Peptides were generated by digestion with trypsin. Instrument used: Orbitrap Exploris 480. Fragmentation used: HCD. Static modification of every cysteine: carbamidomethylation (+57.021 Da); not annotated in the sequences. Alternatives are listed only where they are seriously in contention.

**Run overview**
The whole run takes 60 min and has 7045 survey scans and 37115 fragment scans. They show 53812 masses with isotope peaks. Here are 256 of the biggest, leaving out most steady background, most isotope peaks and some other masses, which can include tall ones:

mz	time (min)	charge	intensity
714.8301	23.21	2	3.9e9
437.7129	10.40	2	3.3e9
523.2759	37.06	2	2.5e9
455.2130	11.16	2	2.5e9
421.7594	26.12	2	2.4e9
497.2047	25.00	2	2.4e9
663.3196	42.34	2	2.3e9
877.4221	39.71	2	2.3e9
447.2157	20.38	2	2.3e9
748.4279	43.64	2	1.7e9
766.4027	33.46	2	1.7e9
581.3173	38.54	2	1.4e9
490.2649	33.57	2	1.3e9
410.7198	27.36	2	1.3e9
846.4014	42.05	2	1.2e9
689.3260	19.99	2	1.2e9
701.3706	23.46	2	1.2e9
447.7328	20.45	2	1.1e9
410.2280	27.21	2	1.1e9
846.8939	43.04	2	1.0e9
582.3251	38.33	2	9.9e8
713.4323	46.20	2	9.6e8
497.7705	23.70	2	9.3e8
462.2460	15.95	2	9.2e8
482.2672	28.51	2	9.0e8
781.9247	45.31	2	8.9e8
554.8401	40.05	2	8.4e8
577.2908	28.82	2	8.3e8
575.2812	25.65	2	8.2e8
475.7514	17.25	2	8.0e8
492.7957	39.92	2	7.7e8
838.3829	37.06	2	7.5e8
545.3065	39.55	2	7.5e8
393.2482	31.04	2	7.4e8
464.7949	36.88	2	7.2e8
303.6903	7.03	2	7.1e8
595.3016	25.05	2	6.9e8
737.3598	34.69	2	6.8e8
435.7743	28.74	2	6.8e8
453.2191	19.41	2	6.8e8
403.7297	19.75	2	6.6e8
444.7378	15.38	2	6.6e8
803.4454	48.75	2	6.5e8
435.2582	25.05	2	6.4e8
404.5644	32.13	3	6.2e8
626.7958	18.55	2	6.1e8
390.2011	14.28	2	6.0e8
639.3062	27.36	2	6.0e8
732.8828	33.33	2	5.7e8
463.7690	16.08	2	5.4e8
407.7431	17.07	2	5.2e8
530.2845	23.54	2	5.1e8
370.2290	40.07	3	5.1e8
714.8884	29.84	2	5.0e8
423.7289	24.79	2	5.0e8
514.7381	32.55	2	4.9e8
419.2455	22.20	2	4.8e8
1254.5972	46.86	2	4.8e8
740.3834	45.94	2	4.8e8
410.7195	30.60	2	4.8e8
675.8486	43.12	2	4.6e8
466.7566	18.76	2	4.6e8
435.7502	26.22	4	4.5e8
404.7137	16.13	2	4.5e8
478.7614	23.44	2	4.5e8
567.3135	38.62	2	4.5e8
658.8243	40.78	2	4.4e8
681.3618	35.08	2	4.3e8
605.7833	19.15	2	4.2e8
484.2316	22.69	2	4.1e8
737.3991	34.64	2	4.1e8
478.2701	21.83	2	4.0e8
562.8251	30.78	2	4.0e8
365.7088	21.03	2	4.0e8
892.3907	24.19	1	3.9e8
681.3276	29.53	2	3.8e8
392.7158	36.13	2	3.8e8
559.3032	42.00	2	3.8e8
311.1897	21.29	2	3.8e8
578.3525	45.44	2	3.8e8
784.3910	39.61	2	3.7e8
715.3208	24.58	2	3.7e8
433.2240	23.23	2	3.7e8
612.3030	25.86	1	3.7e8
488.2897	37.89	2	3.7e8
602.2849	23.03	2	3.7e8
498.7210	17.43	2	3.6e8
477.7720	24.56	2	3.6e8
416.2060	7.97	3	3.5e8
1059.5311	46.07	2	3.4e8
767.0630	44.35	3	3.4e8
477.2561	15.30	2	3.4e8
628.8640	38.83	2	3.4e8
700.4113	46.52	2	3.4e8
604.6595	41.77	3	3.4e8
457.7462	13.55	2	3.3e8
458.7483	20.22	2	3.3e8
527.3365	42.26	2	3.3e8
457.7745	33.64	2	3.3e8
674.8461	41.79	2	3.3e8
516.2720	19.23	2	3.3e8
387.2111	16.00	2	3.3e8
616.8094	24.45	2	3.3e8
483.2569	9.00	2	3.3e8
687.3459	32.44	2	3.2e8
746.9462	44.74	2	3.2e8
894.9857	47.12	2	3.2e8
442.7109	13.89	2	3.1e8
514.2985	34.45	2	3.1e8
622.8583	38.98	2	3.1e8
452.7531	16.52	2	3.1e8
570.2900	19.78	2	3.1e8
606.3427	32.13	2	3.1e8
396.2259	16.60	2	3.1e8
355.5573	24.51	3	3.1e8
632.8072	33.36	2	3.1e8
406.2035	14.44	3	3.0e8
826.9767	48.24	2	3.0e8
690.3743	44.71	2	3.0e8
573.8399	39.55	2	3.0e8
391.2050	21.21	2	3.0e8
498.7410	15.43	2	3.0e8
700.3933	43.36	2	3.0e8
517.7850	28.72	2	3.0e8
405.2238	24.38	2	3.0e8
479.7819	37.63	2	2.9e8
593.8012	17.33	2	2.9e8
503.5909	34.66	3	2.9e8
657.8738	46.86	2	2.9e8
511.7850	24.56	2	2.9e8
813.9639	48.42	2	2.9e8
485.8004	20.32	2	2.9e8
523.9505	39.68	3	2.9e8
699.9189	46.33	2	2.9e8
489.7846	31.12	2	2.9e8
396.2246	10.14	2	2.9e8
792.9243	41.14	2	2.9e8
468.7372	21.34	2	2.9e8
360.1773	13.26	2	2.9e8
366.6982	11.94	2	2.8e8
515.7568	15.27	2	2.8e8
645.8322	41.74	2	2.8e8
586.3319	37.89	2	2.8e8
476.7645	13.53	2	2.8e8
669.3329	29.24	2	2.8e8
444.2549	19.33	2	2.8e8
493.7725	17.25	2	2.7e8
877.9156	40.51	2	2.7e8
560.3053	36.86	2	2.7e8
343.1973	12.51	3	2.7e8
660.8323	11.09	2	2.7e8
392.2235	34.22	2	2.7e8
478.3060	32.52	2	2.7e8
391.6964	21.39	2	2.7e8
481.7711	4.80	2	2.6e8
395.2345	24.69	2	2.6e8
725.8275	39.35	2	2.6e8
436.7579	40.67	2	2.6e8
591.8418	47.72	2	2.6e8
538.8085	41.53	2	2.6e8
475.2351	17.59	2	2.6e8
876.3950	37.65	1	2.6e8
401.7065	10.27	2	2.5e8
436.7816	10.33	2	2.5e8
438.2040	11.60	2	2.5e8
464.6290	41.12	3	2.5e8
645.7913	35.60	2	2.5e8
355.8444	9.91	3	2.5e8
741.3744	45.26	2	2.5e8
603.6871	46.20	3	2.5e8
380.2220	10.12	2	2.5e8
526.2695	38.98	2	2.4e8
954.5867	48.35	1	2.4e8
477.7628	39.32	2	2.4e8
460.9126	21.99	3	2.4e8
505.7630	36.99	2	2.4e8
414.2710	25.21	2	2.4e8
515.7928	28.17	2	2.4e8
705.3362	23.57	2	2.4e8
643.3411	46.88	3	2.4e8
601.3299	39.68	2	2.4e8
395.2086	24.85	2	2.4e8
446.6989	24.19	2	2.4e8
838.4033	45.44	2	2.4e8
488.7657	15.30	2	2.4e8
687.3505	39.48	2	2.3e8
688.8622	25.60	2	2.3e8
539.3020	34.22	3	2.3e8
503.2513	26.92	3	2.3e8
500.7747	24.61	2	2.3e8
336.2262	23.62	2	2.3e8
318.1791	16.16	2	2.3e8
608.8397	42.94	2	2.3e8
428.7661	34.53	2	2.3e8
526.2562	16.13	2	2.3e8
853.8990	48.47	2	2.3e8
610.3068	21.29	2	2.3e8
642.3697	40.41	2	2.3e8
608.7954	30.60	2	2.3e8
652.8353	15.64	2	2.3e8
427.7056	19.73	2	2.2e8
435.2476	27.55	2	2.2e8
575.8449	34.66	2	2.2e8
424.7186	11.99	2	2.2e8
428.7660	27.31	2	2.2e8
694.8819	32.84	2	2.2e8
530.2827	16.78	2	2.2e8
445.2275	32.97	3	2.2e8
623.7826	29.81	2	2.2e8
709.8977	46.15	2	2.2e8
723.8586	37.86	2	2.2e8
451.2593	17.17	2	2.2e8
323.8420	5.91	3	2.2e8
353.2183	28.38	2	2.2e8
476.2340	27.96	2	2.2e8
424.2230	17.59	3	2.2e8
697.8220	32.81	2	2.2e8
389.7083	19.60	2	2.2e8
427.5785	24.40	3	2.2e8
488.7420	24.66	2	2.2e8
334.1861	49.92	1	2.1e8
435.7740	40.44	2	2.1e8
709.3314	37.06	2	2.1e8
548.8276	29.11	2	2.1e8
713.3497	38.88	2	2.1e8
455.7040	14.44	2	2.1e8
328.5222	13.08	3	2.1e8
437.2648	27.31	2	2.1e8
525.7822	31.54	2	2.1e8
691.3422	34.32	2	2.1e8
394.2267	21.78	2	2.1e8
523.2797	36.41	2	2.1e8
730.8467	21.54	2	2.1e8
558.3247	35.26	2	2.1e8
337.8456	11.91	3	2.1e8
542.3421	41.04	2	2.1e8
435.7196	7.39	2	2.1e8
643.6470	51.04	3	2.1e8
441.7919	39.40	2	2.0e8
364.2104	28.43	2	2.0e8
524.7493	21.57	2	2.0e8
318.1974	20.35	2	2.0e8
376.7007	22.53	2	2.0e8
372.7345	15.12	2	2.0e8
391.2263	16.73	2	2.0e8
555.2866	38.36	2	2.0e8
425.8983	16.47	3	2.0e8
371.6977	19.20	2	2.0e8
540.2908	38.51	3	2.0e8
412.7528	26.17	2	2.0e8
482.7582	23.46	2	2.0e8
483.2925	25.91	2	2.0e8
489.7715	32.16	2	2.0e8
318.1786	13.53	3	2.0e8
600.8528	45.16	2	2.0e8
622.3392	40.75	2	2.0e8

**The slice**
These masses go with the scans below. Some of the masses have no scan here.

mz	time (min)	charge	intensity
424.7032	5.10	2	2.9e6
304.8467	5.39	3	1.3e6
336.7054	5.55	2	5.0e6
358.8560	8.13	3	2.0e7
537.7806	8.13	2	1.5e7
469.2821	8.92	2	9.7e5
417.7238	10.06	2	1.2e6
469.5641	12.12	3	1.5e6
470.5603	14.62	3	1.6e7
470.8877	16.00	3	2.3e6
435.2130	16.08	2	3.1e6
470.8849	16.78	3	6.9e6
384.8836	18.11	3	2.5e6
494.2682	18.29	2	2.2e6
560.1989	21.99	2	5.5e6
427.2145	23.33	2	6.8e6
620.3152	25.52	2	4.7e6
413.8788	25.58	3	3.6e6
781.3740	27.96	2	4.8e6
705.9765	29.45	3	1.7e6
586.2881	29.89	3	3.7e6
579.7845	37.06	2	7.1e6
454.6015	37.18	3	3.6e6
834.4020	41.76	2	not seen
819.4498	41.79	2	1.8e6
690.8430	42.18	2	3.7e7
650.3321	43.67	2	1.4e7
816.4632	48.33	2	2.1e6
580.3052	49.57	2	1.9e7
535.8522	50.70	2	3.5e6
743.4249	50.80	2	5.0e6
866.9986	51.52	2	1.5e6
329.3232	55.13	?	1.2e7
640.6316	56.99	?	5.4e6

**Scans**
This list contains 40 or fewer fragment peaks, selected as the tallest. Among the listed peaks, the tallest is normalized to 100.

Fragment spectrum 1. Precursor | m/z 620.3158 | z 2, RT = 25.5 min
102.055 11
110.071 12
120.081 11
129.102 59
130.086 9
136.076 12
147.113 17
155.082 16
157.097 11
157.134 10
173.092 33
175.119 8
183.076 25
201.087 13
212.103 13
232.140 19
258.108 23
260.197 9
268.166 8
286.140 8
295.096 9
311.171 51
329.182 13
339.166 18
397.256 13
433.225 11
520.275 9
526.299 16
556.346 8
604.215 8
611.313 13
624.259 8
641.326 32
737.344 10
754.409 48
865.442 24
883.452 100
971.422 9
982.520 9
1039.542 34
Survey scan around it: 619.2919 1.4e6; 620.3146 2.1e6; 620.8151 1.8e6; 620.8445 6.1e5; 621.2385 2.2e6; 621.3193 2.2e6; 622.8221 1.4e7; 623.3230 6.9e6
Identified fragments: a1+ = 102.055; Imm-H = 110.071; y1-H2O+ = 129.102; y1-NH3+ = 130.086; y1+ = 147.113; internal GV = 157.097; a2+ = 173.092; b2-H2O+ = 183.076; b2+ = 201.087; b3+ = 258.108; y2+ = 260.197; internal GVE = 286.140; b4-H2O+ = 339.166; y3+ = 397.256; y7-H2O++ = 433.225; y9++ = 520.275; y4+ = 526.299; parent-H2O++ = 611.313; y5+ = 641.326; y6+ = 754.409; y7-H2O+ = 865.442; y7+ = 883.452; y8+ = 982.520; y9+ = 1039.542
Candidate sequences:
1. EAGVELDEHLK (confidence 0.99)

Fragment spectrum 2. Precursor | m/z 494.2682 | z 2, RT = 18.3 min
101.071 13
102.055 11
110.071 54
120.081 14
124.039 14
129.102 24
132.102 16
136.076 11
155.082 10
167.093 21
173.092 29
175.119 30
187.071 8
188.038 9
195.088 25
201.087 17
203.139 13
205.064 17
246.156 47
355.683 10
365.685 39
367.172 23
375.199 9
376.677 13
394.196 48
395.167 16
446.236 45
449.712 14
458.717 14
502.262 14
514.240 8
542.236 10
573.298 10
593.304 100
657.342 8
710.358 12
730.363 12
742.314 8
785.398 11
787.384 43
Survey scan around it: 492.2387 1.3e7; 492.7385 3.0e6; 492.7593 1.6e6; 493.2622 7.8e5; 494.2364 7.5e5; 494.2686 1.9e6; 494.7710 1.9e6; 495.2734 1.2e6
Identified fragments: Imm-Q = 101.071; y1+ = 132.102; y2+ = 203.139; b2+ = 205.064; b7+ = 657.342; b8+ = 785.398
Candidate sequences:
1. GM(ox)VKPGAQAL (confidence 0.90)

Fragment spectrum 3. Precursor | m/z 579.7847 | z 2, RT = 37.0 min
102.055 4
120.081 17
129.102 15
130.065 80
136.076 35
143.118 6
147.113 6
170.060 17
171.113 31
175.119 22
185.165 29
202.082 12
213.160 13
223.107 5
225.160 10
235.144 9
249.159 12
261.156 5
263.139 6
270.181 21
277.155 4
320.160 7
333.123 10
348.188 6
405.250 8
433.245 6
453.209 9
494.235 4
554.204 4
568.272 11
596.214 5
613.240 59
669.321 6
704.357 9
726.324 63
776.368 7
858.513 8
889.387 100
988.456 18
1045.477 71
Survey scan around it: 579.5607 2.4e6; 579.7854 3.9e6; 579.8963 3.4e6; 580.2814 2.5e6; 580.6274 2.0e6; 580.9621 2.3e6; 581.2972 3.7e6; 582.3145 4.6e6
Identified fragments: Imm-Y = 136.076; a2+ = 143.118; b2+ = 171.113; y1+ = 175.119; internal VY-CO = 235.144; internal YI-CO = 249.159; internal VY = 263.139; b3+ = 270.181; internal YI = 277.155; internal GVY = 320.160; a4+ = 405.250; b4+ = 433.245; y3+ = 453.209; y4-NH3+ = 596.214; y4+ = 613.240; y5+ = 726.324; y6+ = 889.387; y7+ = 988.456; y8+ = 1045.477
Candidate sequences:
1. IGVYICYDR (confidence 0.99)

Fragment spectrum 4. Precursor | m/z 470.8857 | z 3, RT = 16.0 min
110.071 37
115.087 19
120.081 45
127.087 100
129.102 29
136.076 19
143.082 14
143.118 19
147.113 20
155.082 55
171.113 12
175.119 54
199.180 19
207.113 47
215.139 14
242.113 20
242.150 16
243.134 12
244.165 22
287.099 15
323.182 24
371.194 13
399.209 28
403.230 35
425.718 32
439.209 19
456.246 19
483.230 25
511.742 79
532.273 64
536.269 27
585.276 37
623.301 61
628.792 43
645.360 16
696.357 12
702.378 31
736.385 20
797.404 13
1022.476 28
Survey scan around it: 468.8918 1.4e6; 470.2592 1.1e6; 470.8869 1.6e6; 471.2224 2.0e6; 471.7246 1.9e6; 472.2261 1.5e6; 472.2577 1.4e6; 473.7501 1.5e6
Identified fragments: Imm-H = 110.071; Imm-F = 120.081; a2+ = 127.087; b2+ = 155.082; y1+ = 175.119; b3+ = 242.113; internal GN(deam)N = 287.099; y3+ = 399.209; y7++ = 425.718; y8++ = 483.230; y9++ = 511.742; y4+ = 536.269; y10++ = 585.276; y5+ = 623.301; y11++ = 628.792; y6+ = 736.385; y9+ = 1022.476
Candidate sequences:
1. GPSFGN(deam)NISHSHR (confidence 0.95)

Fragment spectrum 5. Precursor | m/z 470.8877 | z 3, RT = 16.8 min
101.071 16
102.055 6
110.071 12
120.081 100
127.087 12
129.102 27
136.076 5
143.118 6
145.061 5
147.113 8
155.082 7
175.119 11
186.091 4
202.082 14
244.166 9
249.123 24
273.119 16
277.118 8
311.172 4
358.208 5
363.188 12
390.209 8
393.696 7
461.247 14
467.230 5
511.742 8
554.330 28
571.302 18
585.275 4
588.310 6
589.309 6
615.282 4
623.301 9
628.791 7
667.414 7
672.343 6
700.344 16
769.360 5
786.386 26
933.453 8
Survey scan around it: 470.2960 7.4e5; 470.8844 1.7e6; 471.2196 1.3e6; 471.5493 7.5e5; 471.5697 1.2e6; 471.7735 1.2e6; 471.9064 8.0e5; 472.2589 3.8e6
Identified fragments: Imm-H = 110.071; Imm-F = 120.081; a2+ = 127.087; b2+ = 155.082; y1+ = 175.119; y9++ = 511.742; y10++ = 585.275; y5+ = 623.301; y11++ = 628.791
Candidate sequences:
1. GPSFGN(deam)NISHSHR (confidence 0.40)
2. GPSFGNN(deam)ISHSHR (confidence 0.35)
3. something else (confidence 0.25)

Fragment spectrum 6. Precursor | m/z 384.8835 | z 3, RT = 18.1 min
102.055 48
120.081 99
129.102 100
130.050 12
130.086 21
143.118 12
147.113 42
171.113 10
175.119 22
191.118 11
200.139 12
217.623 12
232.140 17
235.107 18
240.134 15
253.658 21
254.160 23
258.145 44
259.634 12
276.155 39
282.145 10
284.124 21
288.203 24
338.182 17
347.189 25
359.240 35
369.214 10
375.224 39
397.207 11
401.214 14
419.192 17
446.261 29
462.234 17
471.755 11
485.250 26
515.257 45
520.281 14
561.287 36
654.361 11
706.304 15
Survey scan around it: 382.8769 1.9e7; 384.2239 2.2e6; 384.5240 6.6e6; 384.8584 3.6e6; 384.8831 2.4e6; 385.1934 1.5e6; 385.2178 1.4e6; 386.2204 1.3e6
Identified fragments: y1+ = 175.119; y2+ = 232.140; y10+++ = 347.189; a4+ = 369.214; b4+ = 397.207; y9++ = 471.755; y5+ = 515.257; y10++ = 520.281
Candidate sequences:
1. IPADIKPADGR (confidence 0.90)
Likely interfering peptide: AKDFEDAVEK (3+, m/z 384.52): y1+ = 147.113; b2+ = 200.139; y2+ = 276.155; y3+ = 375.224; y4+ = 446.261; b4+ = 462.234; y5+ = 561.287; b6+ = 706.304

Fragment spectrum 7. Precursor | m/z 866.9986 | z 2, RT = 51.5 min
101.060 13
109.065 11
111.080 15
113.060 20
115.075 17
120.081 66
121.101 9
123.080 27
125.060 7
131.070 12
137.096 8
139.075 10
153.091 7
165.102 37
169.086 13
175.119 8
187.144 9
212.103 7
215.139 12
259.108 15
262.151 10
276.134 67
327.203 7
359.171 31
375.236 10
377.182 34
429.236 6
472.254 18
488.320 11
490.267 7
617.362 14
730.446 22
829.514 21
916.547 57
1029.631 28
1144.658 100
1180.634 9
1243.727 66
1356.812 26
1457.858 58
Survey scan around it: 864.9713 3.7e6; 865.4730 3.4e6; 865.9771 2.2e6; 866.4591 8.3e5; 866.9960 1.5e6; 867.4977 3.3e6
Identified fragments: -
Candidate sequences: no peptide assigned

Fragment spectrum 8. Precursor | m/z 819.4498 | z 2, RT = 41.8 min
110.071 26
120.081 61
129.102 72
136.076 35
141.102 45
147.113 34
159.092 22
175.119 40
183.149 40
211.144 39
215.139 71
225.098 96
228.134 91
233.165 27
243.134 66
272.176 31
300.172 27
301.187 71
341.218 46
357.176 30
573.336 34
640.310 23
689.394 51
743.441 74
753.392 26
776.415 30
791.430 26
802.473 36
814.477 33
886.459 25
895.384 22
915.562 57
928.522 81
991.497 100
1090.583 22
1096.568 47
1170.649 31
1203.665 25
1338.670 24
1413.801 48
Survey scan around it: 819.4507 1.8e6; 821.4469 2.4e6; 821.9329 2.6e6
Identified fragments: Imm-H = 110.071; Imm-F = 120.081; y1-H2O+ = 129.102; y1+ = 147.113; b2+ = 225.098; y7+ = 791.430; y10+ = 1090.583; y11+ = 1203.665; y13+ = 1413.801
Candidate sequences:
1. SHPILVEAPEGITFK (confidence 0.99)

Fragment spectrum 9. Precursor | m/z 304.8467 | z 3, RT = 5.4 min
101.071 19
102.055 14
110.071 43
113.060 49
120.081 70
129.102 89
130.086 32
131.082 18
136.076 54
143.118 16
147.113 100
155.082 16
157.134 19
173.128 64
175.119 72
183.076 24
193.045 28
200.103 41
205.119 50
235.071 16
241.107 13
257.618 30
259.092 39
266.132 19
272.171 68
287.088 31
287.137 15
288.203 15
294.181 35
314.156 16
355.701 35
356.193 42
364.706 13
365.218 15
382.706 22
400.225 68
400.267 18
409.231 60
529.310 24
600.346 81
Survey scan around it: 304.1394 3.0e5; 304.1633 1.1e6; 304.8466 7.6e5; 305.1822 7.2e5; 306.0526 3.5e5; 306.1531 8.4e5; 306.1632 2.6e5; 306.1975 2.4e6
Identified fragments: Imm-Q = 101.071; a2+ = 157.134; y1+ = 175.119; y2+ = 272.171; y6-NH3++ = 356.193; y6++ = 364.706; y7++ = 400.225; y3+ = 400.267; y4+ = 529.310; y5+ = 600.346
Candidate sequences:
1. LAQAQ(deam)KPR (confidence 0.99)

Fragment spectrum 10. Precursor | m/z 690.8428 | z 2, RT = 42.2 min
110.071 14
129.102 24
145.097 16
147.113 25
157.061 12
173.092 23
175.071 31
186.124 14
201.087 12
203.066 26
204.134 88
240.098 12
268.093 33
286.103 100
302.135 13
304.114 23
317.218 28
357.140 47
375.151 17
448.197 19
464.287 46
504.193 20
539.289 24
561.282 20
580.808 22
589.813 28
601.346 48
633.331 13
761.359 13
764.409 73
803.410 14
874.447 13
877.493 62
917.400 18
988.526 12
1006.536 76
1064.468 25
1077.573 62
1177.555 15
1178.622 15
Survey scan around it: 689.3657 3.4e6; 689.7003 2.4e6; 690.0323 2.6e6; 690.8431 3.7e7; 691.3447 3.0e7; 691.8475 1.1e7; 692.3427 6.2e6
Identified fragments: Imm-H = 110.071; y1-H2O+ = 129.102; internal TA-CO = 145.097; y1+ = 147.113; internal TA = 173.092; a2+ = 175.071; y2-H2O+ = 186.124; internal AE = 201.087; b2+ = 203.066; y2+ = 204.134; b3-H2O+ = 286.103; internal TAE = 302.135; b3+ = 304.114; y3+ = 317.218; b4-H2O+ = 357.140; b4+ = 375.151; internal YHF = 448.197; y4+ = 464.287; b5+ = 504.193; y9++ = 539.289; internal LYHF = 561.282; y10-H2O++ = 580.808; y10++ = 589.813; y5+ = 601.346; y11++ = 633.331; y6+ = 764.409; y7+ = 877.493; b8+ = 917.400; y8-H2O+ = 988.526; y8+ = 1006.536; b9+ = 1064.468; y9+ = 1077.573; b10+ = 1177.555; y10+ = 1178.622
Candidate sequences:
1. DSTAELYHFIGK (confidence 0.99)

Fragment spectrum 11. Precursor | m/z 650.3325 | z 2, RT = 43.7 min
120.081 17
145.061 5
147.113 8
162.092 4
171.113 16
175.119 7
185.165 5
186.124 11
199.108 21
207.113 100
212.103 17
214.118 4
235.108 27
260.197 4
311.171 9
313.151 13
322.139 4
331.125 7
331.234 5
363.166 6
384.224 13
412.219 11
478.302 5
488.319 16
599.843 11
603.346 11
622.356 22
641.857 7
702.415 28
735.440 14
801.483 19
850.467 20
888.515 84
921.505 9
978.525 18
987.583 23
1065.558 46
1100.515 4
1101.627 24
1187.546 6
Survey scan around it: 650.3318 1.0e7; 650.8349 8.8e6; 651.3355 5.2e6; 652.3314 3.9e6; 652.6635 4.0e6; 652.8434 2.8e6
Identified fragments: Imm-F = 120.081; internal SG = 145.061; y1+ = 147.113; internal LG = 171.113; a2+ = 207.113; b2+ = 235.108; y2+ = 260.197; b3+ = 322.139; internal SGAD = 331.125; y3+ = 331.234; internal FSGA = 363.166; y4+ = 478.302; y6+ = 622.356; y7+ = 735.440; y8+ = 850.467; y9+ = 921.505; y10+ = 978.525; y11+ = 1065.558
Candidate sequences:
1. SFSGADLGSFAIK (confidence 0.99)

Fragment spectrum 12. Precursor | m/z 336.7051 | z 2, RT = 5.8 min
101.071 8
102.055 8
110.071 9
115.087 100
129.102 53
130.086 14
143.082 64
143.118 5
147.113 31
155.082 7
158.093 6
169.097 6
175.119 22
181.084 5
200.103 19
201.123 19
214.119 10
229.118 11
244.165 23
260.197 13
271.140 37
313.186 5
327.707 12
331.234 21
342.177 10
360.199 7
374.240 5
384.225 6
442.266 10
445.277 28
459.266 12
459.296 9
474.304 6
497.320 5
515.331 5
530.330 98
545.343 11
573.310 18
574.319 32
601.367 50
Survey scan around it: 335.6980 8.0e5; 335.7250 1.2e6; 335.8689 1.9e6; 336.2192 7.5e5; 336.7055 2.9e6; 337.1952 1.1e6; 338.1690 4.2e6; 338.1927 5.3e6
Identified fragments: Imm-Q = 101.071; a2+ = 115.087; y1-H2O+ = 129.102; y1-NH3+ = 130.086; b2+ = 143.082; y1+ = 147.113; internal AQ = 200.103; b3+ = 214.119; y2+ = 260.197; internal AAQ = 271.140; internal QAL = 313.186; y3+ = 331.234; b4+ = 342.177; internal AQAL = 384.225; y4-NH3+ = 442.266; y4+ = 459.296; y5+ = 530.330; y6+ = 601.367
Candidate sequences:
1. AAAQALK (confidence 0.99)

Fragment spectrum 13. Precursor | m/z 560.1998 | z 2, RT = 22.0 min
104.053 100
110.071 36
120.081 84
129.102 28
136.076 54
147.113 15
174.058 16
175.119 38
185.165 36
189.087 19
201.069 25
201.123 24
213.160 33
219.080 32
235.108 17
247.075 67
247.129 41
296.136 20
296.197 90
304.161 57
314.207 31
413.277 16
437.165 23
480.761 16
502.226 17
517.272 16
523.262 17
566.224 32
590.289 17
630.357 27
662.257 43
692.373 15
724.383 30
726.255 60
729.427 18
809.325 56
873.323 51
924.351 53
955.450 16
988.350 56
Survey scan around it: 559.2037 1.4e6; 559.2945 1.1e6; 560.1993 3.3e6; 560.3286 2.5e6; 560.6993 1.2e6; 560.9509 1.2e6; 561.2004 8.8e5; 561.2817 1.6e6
Identified fragments: Imm-M = 104.053; Imm-F = 120.081; y1+ = 175.119; a2+ = 219.080; b2+ = 247.075; y2+ = 304.161; y6++ = 437.165; y4-CH4SO+ = 502.226; y4+ = 566.224; y5-CH4SO+ = 662.257; y5+ = 726.255; y6-CH4SO+ = 809.325; y6+ = 873.323; y7-CH4SO+ = 924.351; y7+ = 988.350
Candidate sequences:
1. MDFCM(ox)DER (confidence 0.99)

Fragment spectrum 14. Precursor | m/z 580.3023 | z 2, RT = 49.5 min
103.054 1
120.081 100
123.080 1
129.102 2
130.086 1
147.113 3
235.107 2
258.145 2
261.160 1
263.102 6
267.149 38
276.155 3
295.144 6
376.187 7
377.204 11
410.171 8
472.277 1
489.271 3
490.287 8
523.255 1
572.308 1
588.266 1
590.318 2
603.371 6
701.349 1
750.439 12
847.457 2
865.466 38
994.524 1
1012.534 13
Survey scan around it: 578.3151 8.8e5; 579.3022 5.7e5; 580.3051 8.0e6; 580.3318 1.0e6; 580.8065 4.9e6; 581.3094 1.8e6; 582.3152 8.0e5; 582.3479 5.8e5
Identified fragments: Imm-F = 120.081; y1-H2O+ = 129.102; y1-NH3+ = 130.086; y1+ = 147.113; internal FD-CO = 235.107; y2-H2O+ = 258.145; internal FL = 261.160; internal FD = 263.102; a2+ = 267.149; y2+ = 276.155; b2+ = 295.144; internal DFL = 376.187; y3+ = 377.204; b3+ = 410.171; y4-H2O+ = 472.277; internal DFLL = 489.271; y4+ = 490.287; internal FDFL = 523.255; y5+ = 603.371; y6+ = 750.439; y7-H2O+ = 847.457; y7+ = 865.466; y8-H2O+ = 994.524; y8+ = 1012.534
Candidate sequences:
1. FFDFLLTEK (confidence 0.99)

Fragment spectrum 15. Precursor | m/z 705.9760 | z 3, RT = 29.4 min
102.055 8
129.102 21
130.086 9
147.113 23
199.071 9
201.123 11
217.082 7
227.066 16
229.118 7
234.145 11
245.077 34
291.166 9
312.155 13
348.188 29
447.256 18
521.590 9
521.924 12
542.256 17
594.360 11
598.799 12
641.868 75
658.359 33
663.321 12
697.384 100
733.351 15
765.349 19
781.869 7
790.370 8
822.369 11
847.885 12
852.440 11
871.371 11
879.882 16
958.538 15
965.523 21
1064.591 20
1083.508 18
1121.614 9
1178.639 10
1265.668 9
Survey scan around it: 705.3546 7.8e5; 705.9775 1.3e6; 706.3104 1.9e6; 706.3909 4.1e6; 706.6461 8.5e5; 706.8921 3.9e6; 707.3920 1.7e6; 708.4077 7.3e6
Identified fragments: a1+ = 102.055; y1-H2O+ = 129.102; y1-NH3+ = 130.086; y1+ = 147.113; a2+ = 217.082; b2-H2O+ = 227.066; b2+ = 245.077; y10++ = 542.256; y6-CH4SO+ = 594.360; y11++ = 598.799; y6+ = 658.359; y12++ = 663.321; y14-CH4SO++ = 733.351; y14++ = 765.349; y15-CH4SO++ = 790.370; y15++ = 822.369; y16-CH4SO++ = 847.885; y16-NH3++ = 871.371; y16++ = 879.882; y10+ = 1083.508
Candidate sequences:
1. EDIDNGM(ox)ELGCAHPM(ox)GPLK (confidence 0.99)
Likely interfering peptide: EPARPMVAIVGGSK (2+, m/z 706.39): y2+ = 234.145; y3+ = 291.166; y4+ = 348.188; y5+ = 447.256; b8+ = 852.440; y10+ = 958.538; b9+ = 965.523; b10+ = 1064.591; b11+ = 1121.614; b12+ = 1178.639; b13+ = 1265.668

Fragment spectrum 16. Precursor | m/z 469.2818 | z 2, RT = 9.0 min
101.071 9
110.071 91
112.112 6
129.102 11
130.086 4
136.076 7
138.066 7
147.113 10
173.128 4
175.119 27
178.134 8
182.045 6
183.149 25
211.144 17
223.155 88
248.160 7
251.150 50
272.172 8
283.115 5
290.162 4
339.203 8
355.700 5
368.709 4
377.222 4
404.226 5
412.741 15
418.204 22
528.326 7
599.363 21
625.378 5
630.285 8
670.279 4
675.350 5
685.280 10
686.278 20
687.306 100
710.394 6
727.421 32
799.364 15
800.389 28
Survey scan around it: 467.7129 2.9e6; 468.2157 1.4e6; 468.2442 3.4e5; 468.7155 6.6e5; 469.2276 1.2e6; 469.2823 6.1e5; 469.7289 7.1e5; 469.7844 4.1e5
Identified fragments: Imm-Q = 101.071; a1+ = 112.112; y1+ = 175.119; a2+ = 183.149; b2+ = 211.144; y2+ = 272.172; b3+ = 339.203; y6-NH3++ = 355.700; y4+ = 528.326; y5+ = 599.363; y6-NH3+ = 710.394; y6+ = 727.421
Candidate sequences:
1. (+26)-LAQAQKPR (confidence 0.45)
2. something else (confidence 0.55)

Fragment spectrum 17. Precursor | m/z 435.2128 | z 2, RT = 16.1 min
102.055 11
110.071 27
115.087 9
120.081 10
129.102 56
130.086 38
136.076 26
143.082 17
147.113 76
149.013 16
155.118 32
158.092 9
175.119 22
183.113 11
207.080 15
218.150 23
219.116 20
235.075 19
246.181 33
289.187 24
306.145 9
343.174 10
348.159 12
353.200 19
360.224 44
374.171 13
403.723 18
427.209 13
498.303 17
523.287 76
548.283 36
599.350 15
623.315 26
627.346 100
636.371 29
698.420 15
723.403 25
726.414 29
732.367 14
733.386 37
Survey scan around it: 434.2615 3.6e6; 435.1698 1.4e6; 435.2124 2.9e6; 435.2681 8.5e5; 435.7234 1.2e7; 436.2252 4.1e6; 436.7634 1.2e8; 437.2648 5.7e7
Identified fragments: Imm-E = 102.055; Imm-F = 120.081; y1-NH3+ = 158.092; y1+ = 175.119; b2-CH4SO+ = 183.113; a2+ = 219.116; y5+ = 623.315
Candidate sequences:
1. M(ox)VFETAR (confidence 0.90)

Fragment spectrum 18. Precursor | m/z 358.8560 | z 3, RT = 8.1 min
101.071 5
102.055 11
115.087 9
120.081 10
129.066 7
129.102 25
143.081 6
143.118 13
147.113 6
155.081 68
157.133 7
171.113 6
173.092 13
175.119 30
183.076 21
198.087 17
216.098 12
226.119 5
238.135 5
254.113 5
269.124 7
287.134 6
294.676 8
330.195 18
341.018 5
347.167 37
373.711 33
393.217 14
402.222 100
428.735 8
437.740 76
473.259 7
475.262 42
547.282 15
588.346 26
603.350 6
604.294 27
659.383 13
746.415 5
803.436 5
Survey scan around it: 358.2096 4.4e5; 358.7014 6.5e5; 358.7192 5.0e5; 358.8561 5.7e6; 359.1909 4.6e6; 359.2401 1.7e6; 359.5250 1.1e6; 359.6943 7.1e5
Identified fragments: internal AG-CO = 101.071; a1+ = 102.055; internal AA-CO = 115.087; internal AG = 129.066; internal AA = 143.081; a2+ = 173.092; y1+ = 175.119; b2-H2O+ = 183.076; internal AGS-H2O = 198.087; internal AGS = 216.098; y4++ = 238.135; b3-H2O+ = 254.113; internal AAGS = 287.134; y5++ = 294.676; y6++ = 330.195; y3+ = 347.167; y7++ = 373.711; y8++ = 402.222; y9-H2O++ = 428.735; y9++ = 437.740; y10++ = 473.259; y4+ = 475.262; y5+ = 588.346; y6+ = 659.383; y7+ = 746.415; y8+ = 803.436
Candidate sequences:
1. EAAGSALKGDR (confidence 0.99)

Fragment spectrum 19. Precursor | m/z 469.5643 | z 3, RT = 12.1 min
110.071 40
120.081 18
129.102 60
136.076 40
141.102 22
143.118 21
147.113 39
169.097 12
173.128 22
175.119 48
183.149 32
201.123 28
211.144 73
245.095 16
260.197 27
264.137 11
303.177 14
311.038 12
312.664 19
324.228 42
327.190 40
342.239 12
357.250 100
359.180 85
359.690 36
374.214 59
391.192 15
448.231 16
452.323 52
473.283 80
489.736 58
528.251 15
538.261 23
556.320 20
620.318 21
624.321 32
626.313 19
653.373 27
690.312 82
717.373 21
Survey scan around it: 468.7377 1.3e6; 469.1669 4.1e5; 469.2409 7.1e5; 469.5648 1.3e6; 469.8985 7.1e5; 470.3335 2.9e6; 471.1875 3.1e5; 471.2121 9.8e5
Identified fragments: y1+ = 175.119; b2-NH3+ = 211.144; y2+ = 303.177; y3+ = 374.214; parent-CH4SO+++ = 448.231; y4+ = 473.283; y5-CH4SO+ = 556.320; y5+ = 620.318; b6-CH4SO+ = 626.313; y6-CH4SO+ = 653.373; b6+ = 690.312; y6+ = 717.373
Candidate sequences:
1. KVEM(ox)ADPM(ox)VAQR (confidence 0.99)

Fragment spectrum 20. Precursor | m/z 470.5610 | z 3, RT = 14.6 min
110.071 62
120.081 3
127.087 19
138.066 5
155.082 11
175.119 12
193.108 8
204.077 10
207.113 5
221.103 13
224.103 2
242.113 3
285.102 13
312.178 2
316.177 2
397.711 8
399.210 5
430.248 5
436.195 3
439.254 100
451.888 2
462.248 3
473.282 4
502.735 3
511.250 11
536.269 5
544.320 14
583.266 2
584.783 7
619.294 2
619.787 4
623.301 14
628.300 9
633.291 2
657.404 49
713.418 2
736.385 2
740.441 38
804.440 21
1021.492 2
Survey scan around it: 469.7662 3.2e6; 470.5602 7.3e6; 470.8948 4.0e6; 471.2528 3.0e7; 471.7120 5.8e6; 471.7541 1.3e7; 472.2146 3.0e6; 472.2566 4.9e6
Against scan 4, the neutral mass is about 0.97 Da lighter. Recurring here: that scan's b2+, b3+, y1+, y3+, y4+, y5+ and y6+. Shifted by that mass, divided by the ion's charge: scan 4's y9+ to 1021.492, y9++ to 511.250, y10++ to 584.783, y11++ to 628.300.
Identified fragments: Imm-H = 110.071; Imm-F = 120.081; a2+ = 127.087; b2+ = 155.082; y1+ = 175.119; b3-H2O+ = 224.103; b3+ = 242.113; y2+ = 312.178; y3+ = 399.210; y9-NH3++ = 502.735; y9++ = 511.250; y4+ = 536.269; y10++ = 584.783; y11-H2O++ = 619.294; y11-NH3++ = 619.787; y5+ = 623.301; y11++ = 628.300; y6+ = 736.385; y9+ = 1021.492
Candidate sequences:
1. GPSFGNNISHSHR (confidence 0.99)

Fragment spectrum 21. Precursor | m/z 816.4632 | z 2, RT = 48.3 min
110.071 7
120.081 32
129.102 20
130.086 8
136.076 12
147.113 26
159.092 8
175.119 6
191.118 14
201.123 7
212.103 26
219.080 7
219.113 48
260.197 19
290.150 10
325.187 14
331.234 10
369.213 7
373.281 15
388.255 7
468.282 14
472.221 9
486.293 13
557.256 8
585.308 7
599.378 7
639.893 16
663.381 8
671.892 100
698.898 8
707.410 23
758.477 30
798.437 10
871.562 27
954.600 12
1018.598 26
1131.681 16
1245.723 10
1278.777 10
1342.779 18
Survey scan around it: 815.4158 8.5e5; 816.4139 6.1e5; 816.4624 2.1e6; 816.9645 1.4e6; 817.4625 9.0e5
Identified fragments: Imm-F = 120.081; y1-H2O+ = 129.102; y1-NH3+ = 130.086; y1+ = 147.113; a2+ = 191.118; internal PN = 212.103; b2+ = 219.113; y2+ = 260.197; b3+ = 290.150; internal PNL = 325.187; y3+ = 373.281; internal PNLM(ox) = 472.221; internal PNLM(ox)L = 585.308; y12-CH4SO++ = 639.893; y12-NH3++ = 663.381; y12++ = 671.892; y13-NH3++ = 698.898; y13++ = 707.410; y7+ = 758.477; y8+ = 871.562; y9-CH4SO+ = 954.600; y9+ = 1018.598; y10+ = 1131.681; y11+ = 1245.723; y12-CH4SO+ = 1278.777; y12+ = 1342.779
Candidate sequences:
1. FAAPNLM(ox)LGNTILLK (confidence 0.99)

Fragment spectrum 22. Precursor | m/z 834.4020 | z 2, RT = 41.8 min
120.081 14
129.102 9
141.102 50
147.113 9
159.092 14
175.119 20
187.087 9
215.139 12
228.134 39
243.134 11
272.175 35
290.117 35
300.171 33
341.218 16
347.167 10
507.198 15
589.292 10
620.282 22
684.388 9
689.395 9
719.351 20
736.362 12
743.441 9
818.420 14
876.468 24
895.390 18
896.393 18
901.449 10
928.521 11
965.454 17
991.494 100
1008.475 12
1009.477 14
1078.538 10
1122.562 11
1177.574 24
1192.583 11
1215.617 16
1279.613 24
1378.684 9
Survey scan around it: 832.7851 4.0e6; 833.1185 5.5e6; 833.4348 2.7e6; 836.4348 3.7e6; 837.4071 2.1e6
Identified fragments: y1+ = 175.119; b3+ = 290.117; y3+ = 347.167; y4+ = 507.198; y5+ = 620.282; y6+ = 719.351; y7+ = 818.420; y8+ = 965.454; y9+ = 1078.538; y10+ = 1192.583; y11-CH4SO+ = 1215.617; y11+ = 1279.613; y12+ = 1378.684
Candidate sequences:
1. AAM(ox)VSNLM(ox)VVLCGDR (confidence 0.99)

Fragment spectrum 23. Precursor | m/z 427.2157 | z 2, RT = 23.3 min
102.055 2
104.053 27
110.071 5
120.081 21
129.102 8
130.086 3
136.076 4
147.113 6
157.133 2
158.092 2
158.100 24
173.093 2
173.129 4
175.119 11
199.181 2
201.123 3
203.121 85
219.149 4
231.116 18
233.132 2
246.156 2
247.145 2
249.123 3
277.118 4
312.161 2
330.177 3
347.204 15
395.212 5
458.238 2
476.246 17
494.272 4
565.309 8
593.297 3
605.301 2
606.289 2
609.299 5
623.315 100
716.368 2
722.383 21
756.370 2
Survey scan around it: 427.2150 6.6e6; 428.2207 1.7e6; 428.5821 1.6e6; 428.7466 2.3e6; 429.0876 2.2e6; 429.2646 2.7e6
Identified fragments: Imm-E = 102.055; Imm-M = 104.053; Imm-F = 120.081; y1-NH3+ = 158.092; internal TA = 173.093; y1+ = 175.119; a2+ = 203.121; internal VF-CO = 219.149; b2+ = 231.116; y2+ = 246.156; internal VF = 247.145; internal FE-CO = 249.123; internal FE = 277.118; y5++ = 312.161; y3-NH3+ = 330.177; y3+ = 347.204; y4-H2O+ = 458.238; y4+ = 476.246; y5-H2O+ = 605.301; y5-NH3+ = 606.289; y5+ = 623.315; y6+ = 722.383
Candidate sequences:
1. MVFETAR (confidence 0.99)

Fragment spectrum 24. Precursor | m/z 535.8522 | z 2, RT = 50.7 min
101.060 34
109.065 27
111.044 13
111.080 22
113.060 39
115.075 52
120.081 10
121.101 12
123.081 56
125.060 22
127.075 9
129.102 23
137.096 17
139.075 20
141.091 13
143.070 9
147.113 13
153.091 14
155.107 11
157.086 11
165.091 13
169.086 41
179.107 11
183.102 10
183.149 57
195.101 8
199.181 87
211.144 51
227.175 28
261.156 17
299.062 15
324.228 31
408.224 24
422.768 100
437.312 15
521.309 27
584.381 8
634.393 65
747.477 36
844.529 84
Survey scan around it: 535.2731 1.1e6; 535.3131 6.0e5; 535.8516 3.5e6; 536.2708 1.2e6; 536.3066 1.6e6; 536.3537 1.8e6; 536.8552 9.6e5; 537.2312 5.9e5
Identified fragments: Imm-F = 120.081; y1-H2O+ = 129.102; y1+ = 147.113; internal LP-CO = 183.149; a2+ = 199.181; internal LP = 211.144; b2+ = 227.175; y2+ = 261.156; b3+ = 324.228; y3+ = 408.224; y7++ = 422.768; b4+ = 437.312; y4+ = 521.309; internal PLLLF = 584.381; y5+ = 634.393; y6+ = 747.477; y7+ = 844.529
Candidate sequences:
1. LLPLLLFNK (confidence 0.99)

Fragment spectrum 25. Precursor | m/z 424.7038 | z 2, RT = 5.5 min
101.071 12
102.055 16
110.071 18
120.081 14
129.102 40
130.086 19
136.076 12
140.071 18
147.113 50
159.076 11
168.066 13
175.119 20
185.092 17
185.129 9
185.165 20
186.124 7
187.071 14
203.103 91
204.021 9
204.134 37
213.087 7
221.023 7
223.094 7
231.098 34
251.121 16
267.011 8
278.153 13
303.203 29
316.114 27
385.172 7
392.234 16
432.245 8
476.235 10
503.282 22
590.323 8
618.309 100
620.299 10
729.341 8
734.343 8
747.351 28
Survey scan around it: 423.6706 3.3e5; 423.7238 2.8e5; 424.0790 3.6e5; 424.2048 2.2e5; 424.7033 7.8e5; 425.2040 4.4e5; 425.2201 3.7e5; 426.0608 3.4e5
Identified fragments: Imm-E = 102.055; y1-H2O+ = 129.102; y1-NH3+ = 130.086; y1+ = 147.113; internal DA-CO = 159.076; y2-H2O+ = 186.124; internal DA = 187.071; a2+ = 203.103; y2+ = 204.134; b2-H2O+ = 213.087; b2+ = 231.098; y3+ = 303.203; internal EDA = 316.114; y4+ = 432.245; y5+ = 503.282; y6+ = 618.309; y7-H2O+ = 729.341; y7+ = 747.351
Candidate sequences:
1. TEDAEVGK (confidence 0.99)

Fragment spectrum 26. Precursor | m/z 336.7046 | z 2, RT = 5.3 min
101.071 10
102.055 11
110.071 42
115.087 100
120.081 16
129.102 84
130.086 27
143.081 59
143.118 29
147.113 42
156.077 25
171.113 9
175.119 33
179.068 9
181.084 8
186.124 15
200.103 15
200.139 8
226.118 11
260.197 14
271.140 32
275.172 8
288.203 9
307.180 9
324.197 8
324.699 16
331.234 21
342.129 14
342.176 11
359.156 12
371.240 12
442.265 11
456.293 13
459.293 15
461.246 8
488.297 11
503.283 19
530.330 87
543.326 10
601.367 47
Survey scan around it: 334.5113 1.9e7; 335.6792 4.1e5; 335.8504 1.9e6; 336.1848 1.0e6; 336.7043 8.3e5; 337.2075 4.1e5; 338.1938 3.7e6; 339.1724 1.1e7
The same precursor as scan 12. Shared peaks include that scan's b2+, b4+, y1+, y2+, y3+, y4+, y5+ and y6+.
Identified fragments: Imm-Q = 101.071; a2+ = 115.087; y1-H2O+ = 129.102; y1-NH3+ = 130.086; b2+ = 143.081; y1+ = 147.113; a3+ = 186.124; internal AQ = 200.103; y2+ = 260.197; internal AAQ = 271.140; y3+ = 331.234; b4+ = 342.176; y4-NH3+ = 442.265; y4+ = 459.293; y5+ = 530.330; y6+ = 601.367
Candidate sequences:
1. AAAQALK (confidence 0.99)

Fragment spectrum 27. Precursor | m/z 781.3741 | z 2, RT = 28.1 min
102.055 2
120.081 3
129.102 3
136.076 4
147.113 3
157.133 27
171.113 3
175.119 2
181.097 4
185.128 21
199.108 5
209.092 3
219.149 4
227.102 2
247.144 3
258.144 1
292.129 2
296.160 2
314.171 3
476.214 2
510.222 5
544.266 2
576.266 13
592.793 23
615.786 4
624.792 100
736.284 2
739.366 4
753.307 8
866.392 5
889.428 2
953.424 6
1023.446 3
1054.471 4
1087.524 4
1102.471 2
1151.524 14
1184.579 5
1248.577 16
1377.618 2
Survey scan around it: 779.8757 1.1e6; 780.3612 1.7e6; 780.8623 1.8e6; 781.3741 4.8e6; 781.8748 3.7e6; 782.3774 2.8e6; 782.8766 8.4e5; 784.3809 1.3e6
Identified fragments: Imm-E = 102.055; y1-H2O+ = 129.102; y1+ = 147.113; a2+ = 157.133; internal PT-CO = 171.113; internal PT-H2O = 181.097; b2+ = 185.128; internal PT = 199.108; internal EP-H2O = 209.092; internal EP = 227.102; y2-H2O+ = 258.144; b3-H2O+ = 296.160; b3+ = 314.171; y4+ = 510.222; y10-CH4SO++ = 544.266; y10++ = 576.266; y11-CH4SO++ = 592.793; y11-H2O++ = 615.786; y11++ = 624.792; y6-NH3+ = 736.284; y6+ = 753.307; y7+ = 866.392; y8-CH4SO+ = 889.428; y8+ = 953.424; y9+ = 1054.471; y10-CH4SO+ = 1087.524; y10+ = 1151.524; y11-CH4SO+ = 1184.579; y11+ = 1248.577; y12+ = 1377.618
Candidate sequences:
1. AIEPPTSIQDSM(ox)EK (confidence 0.99)

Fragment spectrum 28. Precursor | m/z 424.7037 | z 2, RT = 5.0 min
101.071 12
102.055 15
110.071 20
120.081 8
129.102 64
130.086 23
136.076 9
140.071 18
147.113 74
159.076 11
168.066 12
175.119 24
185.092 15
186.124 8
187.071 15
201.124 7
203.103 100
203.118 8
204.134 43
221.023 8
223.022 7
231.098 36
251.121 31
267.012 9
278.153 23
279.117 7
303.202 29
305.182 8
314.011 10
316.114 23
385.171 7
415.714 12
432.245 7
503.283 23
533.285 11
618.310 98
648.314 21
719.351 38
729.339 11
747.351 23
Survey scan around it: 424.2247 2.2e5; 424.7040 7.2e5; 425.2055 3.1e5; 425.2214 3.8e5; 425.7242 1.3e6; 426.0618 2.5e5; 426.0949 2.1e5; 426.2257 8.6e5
The same precursor as scan 25. Shared peaks include that scan's b2+, y1+, y2+, y3+, y4+, y5+, y6+ and y7+.
Identified fragments: Imm-E = 102.055; y1-H2O+ = 129.102; y1-NH3+ = 130.086; y1+ = 147.113; internal DA-CO = 159.076; y2-H2O+ = 186.124; internal DA = 187.071; a2+ = 203.103; y2+ = 204.134; b2+ = 231.098; y3+ = 303.202; internal EDA = 316.114; y4+ = 432.245; y5+ = 503.283; y6+ = 618.310; y7-H2O+ = 729.339; y7+ = 747.351
Candidate sequences:
1. TEDAEVGK (confidence 0.99)

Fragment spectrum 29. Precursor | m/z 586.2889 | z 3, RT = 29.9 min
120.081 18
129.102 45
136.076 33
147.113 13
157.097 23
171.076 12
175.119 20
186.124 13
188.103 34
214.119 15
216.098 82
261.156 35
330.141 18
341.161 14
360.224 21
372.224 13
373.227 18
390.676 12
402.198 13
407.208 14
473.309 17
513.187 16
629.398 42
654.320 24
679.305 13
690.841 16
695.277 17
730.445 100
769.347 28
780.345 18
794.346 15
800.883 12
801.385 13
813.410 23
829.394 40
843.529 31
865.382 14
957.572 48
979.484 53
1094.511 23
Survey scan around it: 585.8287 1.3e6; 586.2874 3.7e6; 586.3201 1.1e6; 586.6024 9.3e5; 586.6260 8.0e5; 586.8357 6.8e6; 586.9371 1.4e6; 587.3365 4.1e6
Identified fragments: a2+ = 129.102; Imm-Y = 136.076; b2+ = 157.097; y1+ = 175.119; a3+ = 186.124; b3+ = 214.119; internal TGKD = 402.198; y5+ = 654.320; y12++ = 690.841; y6+ = 769.347; y14++ = 800.883; y14++ M+1 = 801.385; y15++ = 829.394; y8+ = 979.484; y9+ = 1094.511
Candidate sequences:
1. VGGYTGKDPLDNTYTR (confidence 0.99)

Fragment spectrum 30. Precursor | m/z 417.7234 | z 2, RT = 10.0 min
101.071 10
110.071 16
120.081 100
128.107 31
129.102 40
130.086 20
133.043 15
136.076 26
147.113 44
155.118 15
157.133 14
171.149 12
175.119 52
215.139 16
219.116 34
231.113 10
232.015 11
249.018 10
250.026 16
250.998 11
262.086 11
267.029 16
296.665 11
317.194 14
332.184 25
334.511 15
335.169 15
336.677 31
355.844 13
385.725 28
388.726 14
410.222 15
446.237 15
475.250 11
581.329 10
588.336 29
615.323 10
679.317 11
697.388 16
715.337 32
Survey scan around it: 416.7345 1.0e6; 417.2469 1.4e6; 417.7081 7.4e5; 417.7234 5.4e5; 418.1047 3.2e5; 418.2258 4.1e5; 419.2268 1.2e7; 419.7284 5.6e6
Identified fragments: Imm-Q = 101.071; y1-H2O+ = 129.102; y1-NH3+ = 130.086; y1+ = 147.113; a2+ = 219.116; parent-CH4SO++ = 385.725; y4+ = 475.250; y5+ = 588.336
Candidate sequences:
1. M(ox)VLEAQK (confidence 0.99)

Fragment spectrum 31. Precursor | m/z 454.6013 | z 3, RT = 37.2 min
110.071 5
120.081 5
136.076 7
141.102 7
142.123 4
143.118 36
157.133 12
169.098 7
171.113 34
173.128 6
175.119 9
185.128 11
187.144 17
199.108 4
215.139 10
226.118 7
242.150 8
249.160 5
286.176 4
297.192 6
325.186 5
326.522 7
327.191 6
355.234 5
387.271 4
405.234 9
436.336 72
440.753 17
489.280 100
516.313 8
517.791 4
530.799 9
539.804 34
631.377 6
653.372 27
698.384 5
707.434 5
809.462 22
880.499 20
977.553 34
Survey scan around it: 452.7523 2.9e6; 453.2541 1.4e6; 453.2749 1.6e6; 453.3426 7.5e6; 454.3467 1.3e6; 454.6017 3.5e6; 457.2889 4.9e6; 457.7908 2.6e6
Identified fragments: Imm-H = 110.071; internal PA-CO = 141.102; a2+ = 143.118; internal AI-CO = 157.133; internal PA = 169.098; b2+ = 171.113; y1+ = 175.119; internal AI = 185.128; internal IT-CO = 187.144; internal TP = 199.108; internal IT = 215.139; internal PAG = 226.118; internal AIT = 286.176; internal PAGV = 325.186; y5++ = 327.191; y3+ = 387.271; y7++ = 405.234; y8++ = 440.753; y9++ = 489.280; y4+ = 516.313; y10-H2O++ = 530.799; y10++ = 539.804; y5+ = 653.372; y7+ = 809.462; y8+ = 880.499; y9+ = 977.553
Candidate sequences:
1. VAITPAGVHELVR (confidence 0.99)

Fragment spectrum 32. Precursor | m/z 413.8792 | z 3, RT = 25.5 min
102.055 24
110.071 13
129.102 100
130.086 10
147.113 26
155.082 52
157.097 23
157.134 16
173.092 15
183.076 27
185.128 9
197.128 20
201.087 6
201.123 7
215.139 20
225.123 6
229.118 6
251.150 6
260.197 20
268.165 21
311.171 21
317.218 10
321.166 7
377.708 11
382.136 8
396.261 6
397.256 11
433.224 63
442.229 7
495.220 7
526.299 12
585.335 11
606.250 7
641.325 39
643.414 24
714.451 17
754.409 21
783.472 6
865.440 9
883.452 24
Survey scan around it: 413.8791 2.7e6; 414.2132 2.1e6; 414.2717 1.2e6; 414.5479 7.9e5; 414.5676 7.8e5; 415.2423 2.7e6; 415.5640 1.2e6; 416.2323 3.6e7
Same neutral mass as scan 1, at another charge and at about the same time. The peaks in common include scan 1's b2+, y1+, y2+, y3+, y4+, y5+, y6+ and y7+.
Identified fragments: a1+ = 102.055; Imm-H = 110.071; y1-H2O+ = 129.102; y1-NH3+ = 130.086; y1+ = 147.113; internal GV = 157.097; a2+ = 173.092; b2-H2O+ = 183.076; b2+ = 201.087; internal VE-CO = 201.123; internal VE = 229.118; internal HL = 251.150; y2+ = 260.197; y5++ = 321.166; y6++ = 377.708; internal DEH = 382.136; y3+ = 397.256; y7-H2O++ = 433.224; y7++ = 442.229; internal LDEH = 495.220; y4+ = 526.299; y5+ = 641.325; y6+ = 754.409; y7-H2O+ = 865.440; y7+ = 883.452
Candidate sequences:
1. EAGVELDEHLK (confidence 0.99)

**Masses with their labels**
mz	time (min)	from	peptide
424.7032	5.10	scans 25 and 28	TEDAEVGK
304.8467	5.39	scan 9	LAQAQ(deam)KPR
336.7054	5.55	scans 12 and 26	AAAQALK
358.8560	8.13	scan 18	EAAGSALKGDR
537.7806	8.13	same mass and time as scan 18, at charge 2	EAAGSALKGDR
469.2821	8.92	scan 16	(+26)-LAQAQKPR (only a guess)
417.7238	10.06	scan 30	M(ox)VLEAQK
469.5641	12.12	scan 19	KVEM(ox)ADPM(ox)VAQR
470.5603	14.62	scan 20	GPSFGNNISHSHR
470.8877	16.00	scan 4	GPSFGN(deam)NISHSHR
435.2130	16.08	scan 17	M(ox)VFETAR
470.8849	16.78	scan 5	GPSFGN(deam)NISHSHR (only a guess)
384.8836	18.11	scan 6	IPADIKPADGR
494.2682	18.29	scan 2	GM(ox)VKPGAQAL
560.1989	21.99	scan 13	MDFCM(ox)DER
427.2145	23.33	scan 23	MVFETAR
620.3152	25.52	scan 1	EAGVELDEHLK
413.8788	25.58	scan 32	EAGVELDEHLK
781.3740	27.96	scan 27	AIEPPTSIQDSM(ox)EK
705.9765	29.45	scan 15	EDIDNGM(ox)ELGCAHPM(ox)GPLK
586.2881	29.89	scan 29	VGGYTGKDPLDNTYTR
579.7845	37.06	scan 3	IGVYICYDR
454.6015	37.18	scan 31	VAITPAGVHELVR
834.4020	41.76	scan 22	AAM(ox)VSNLM(ox)VVLCGDR
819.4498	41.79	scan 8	SHPILVEAPEGITFK
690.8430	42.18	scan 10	DSTAELYHFIGK
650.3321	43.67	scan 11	SFSGADLGSFAIK
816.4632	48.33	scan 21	FAAPNLM(ox)LGNTILLK
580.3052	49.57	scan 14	FFDFLLTEK
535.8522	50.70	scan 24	LLPLLLFNK
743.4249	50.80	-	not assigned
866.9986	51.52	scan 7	not assigned
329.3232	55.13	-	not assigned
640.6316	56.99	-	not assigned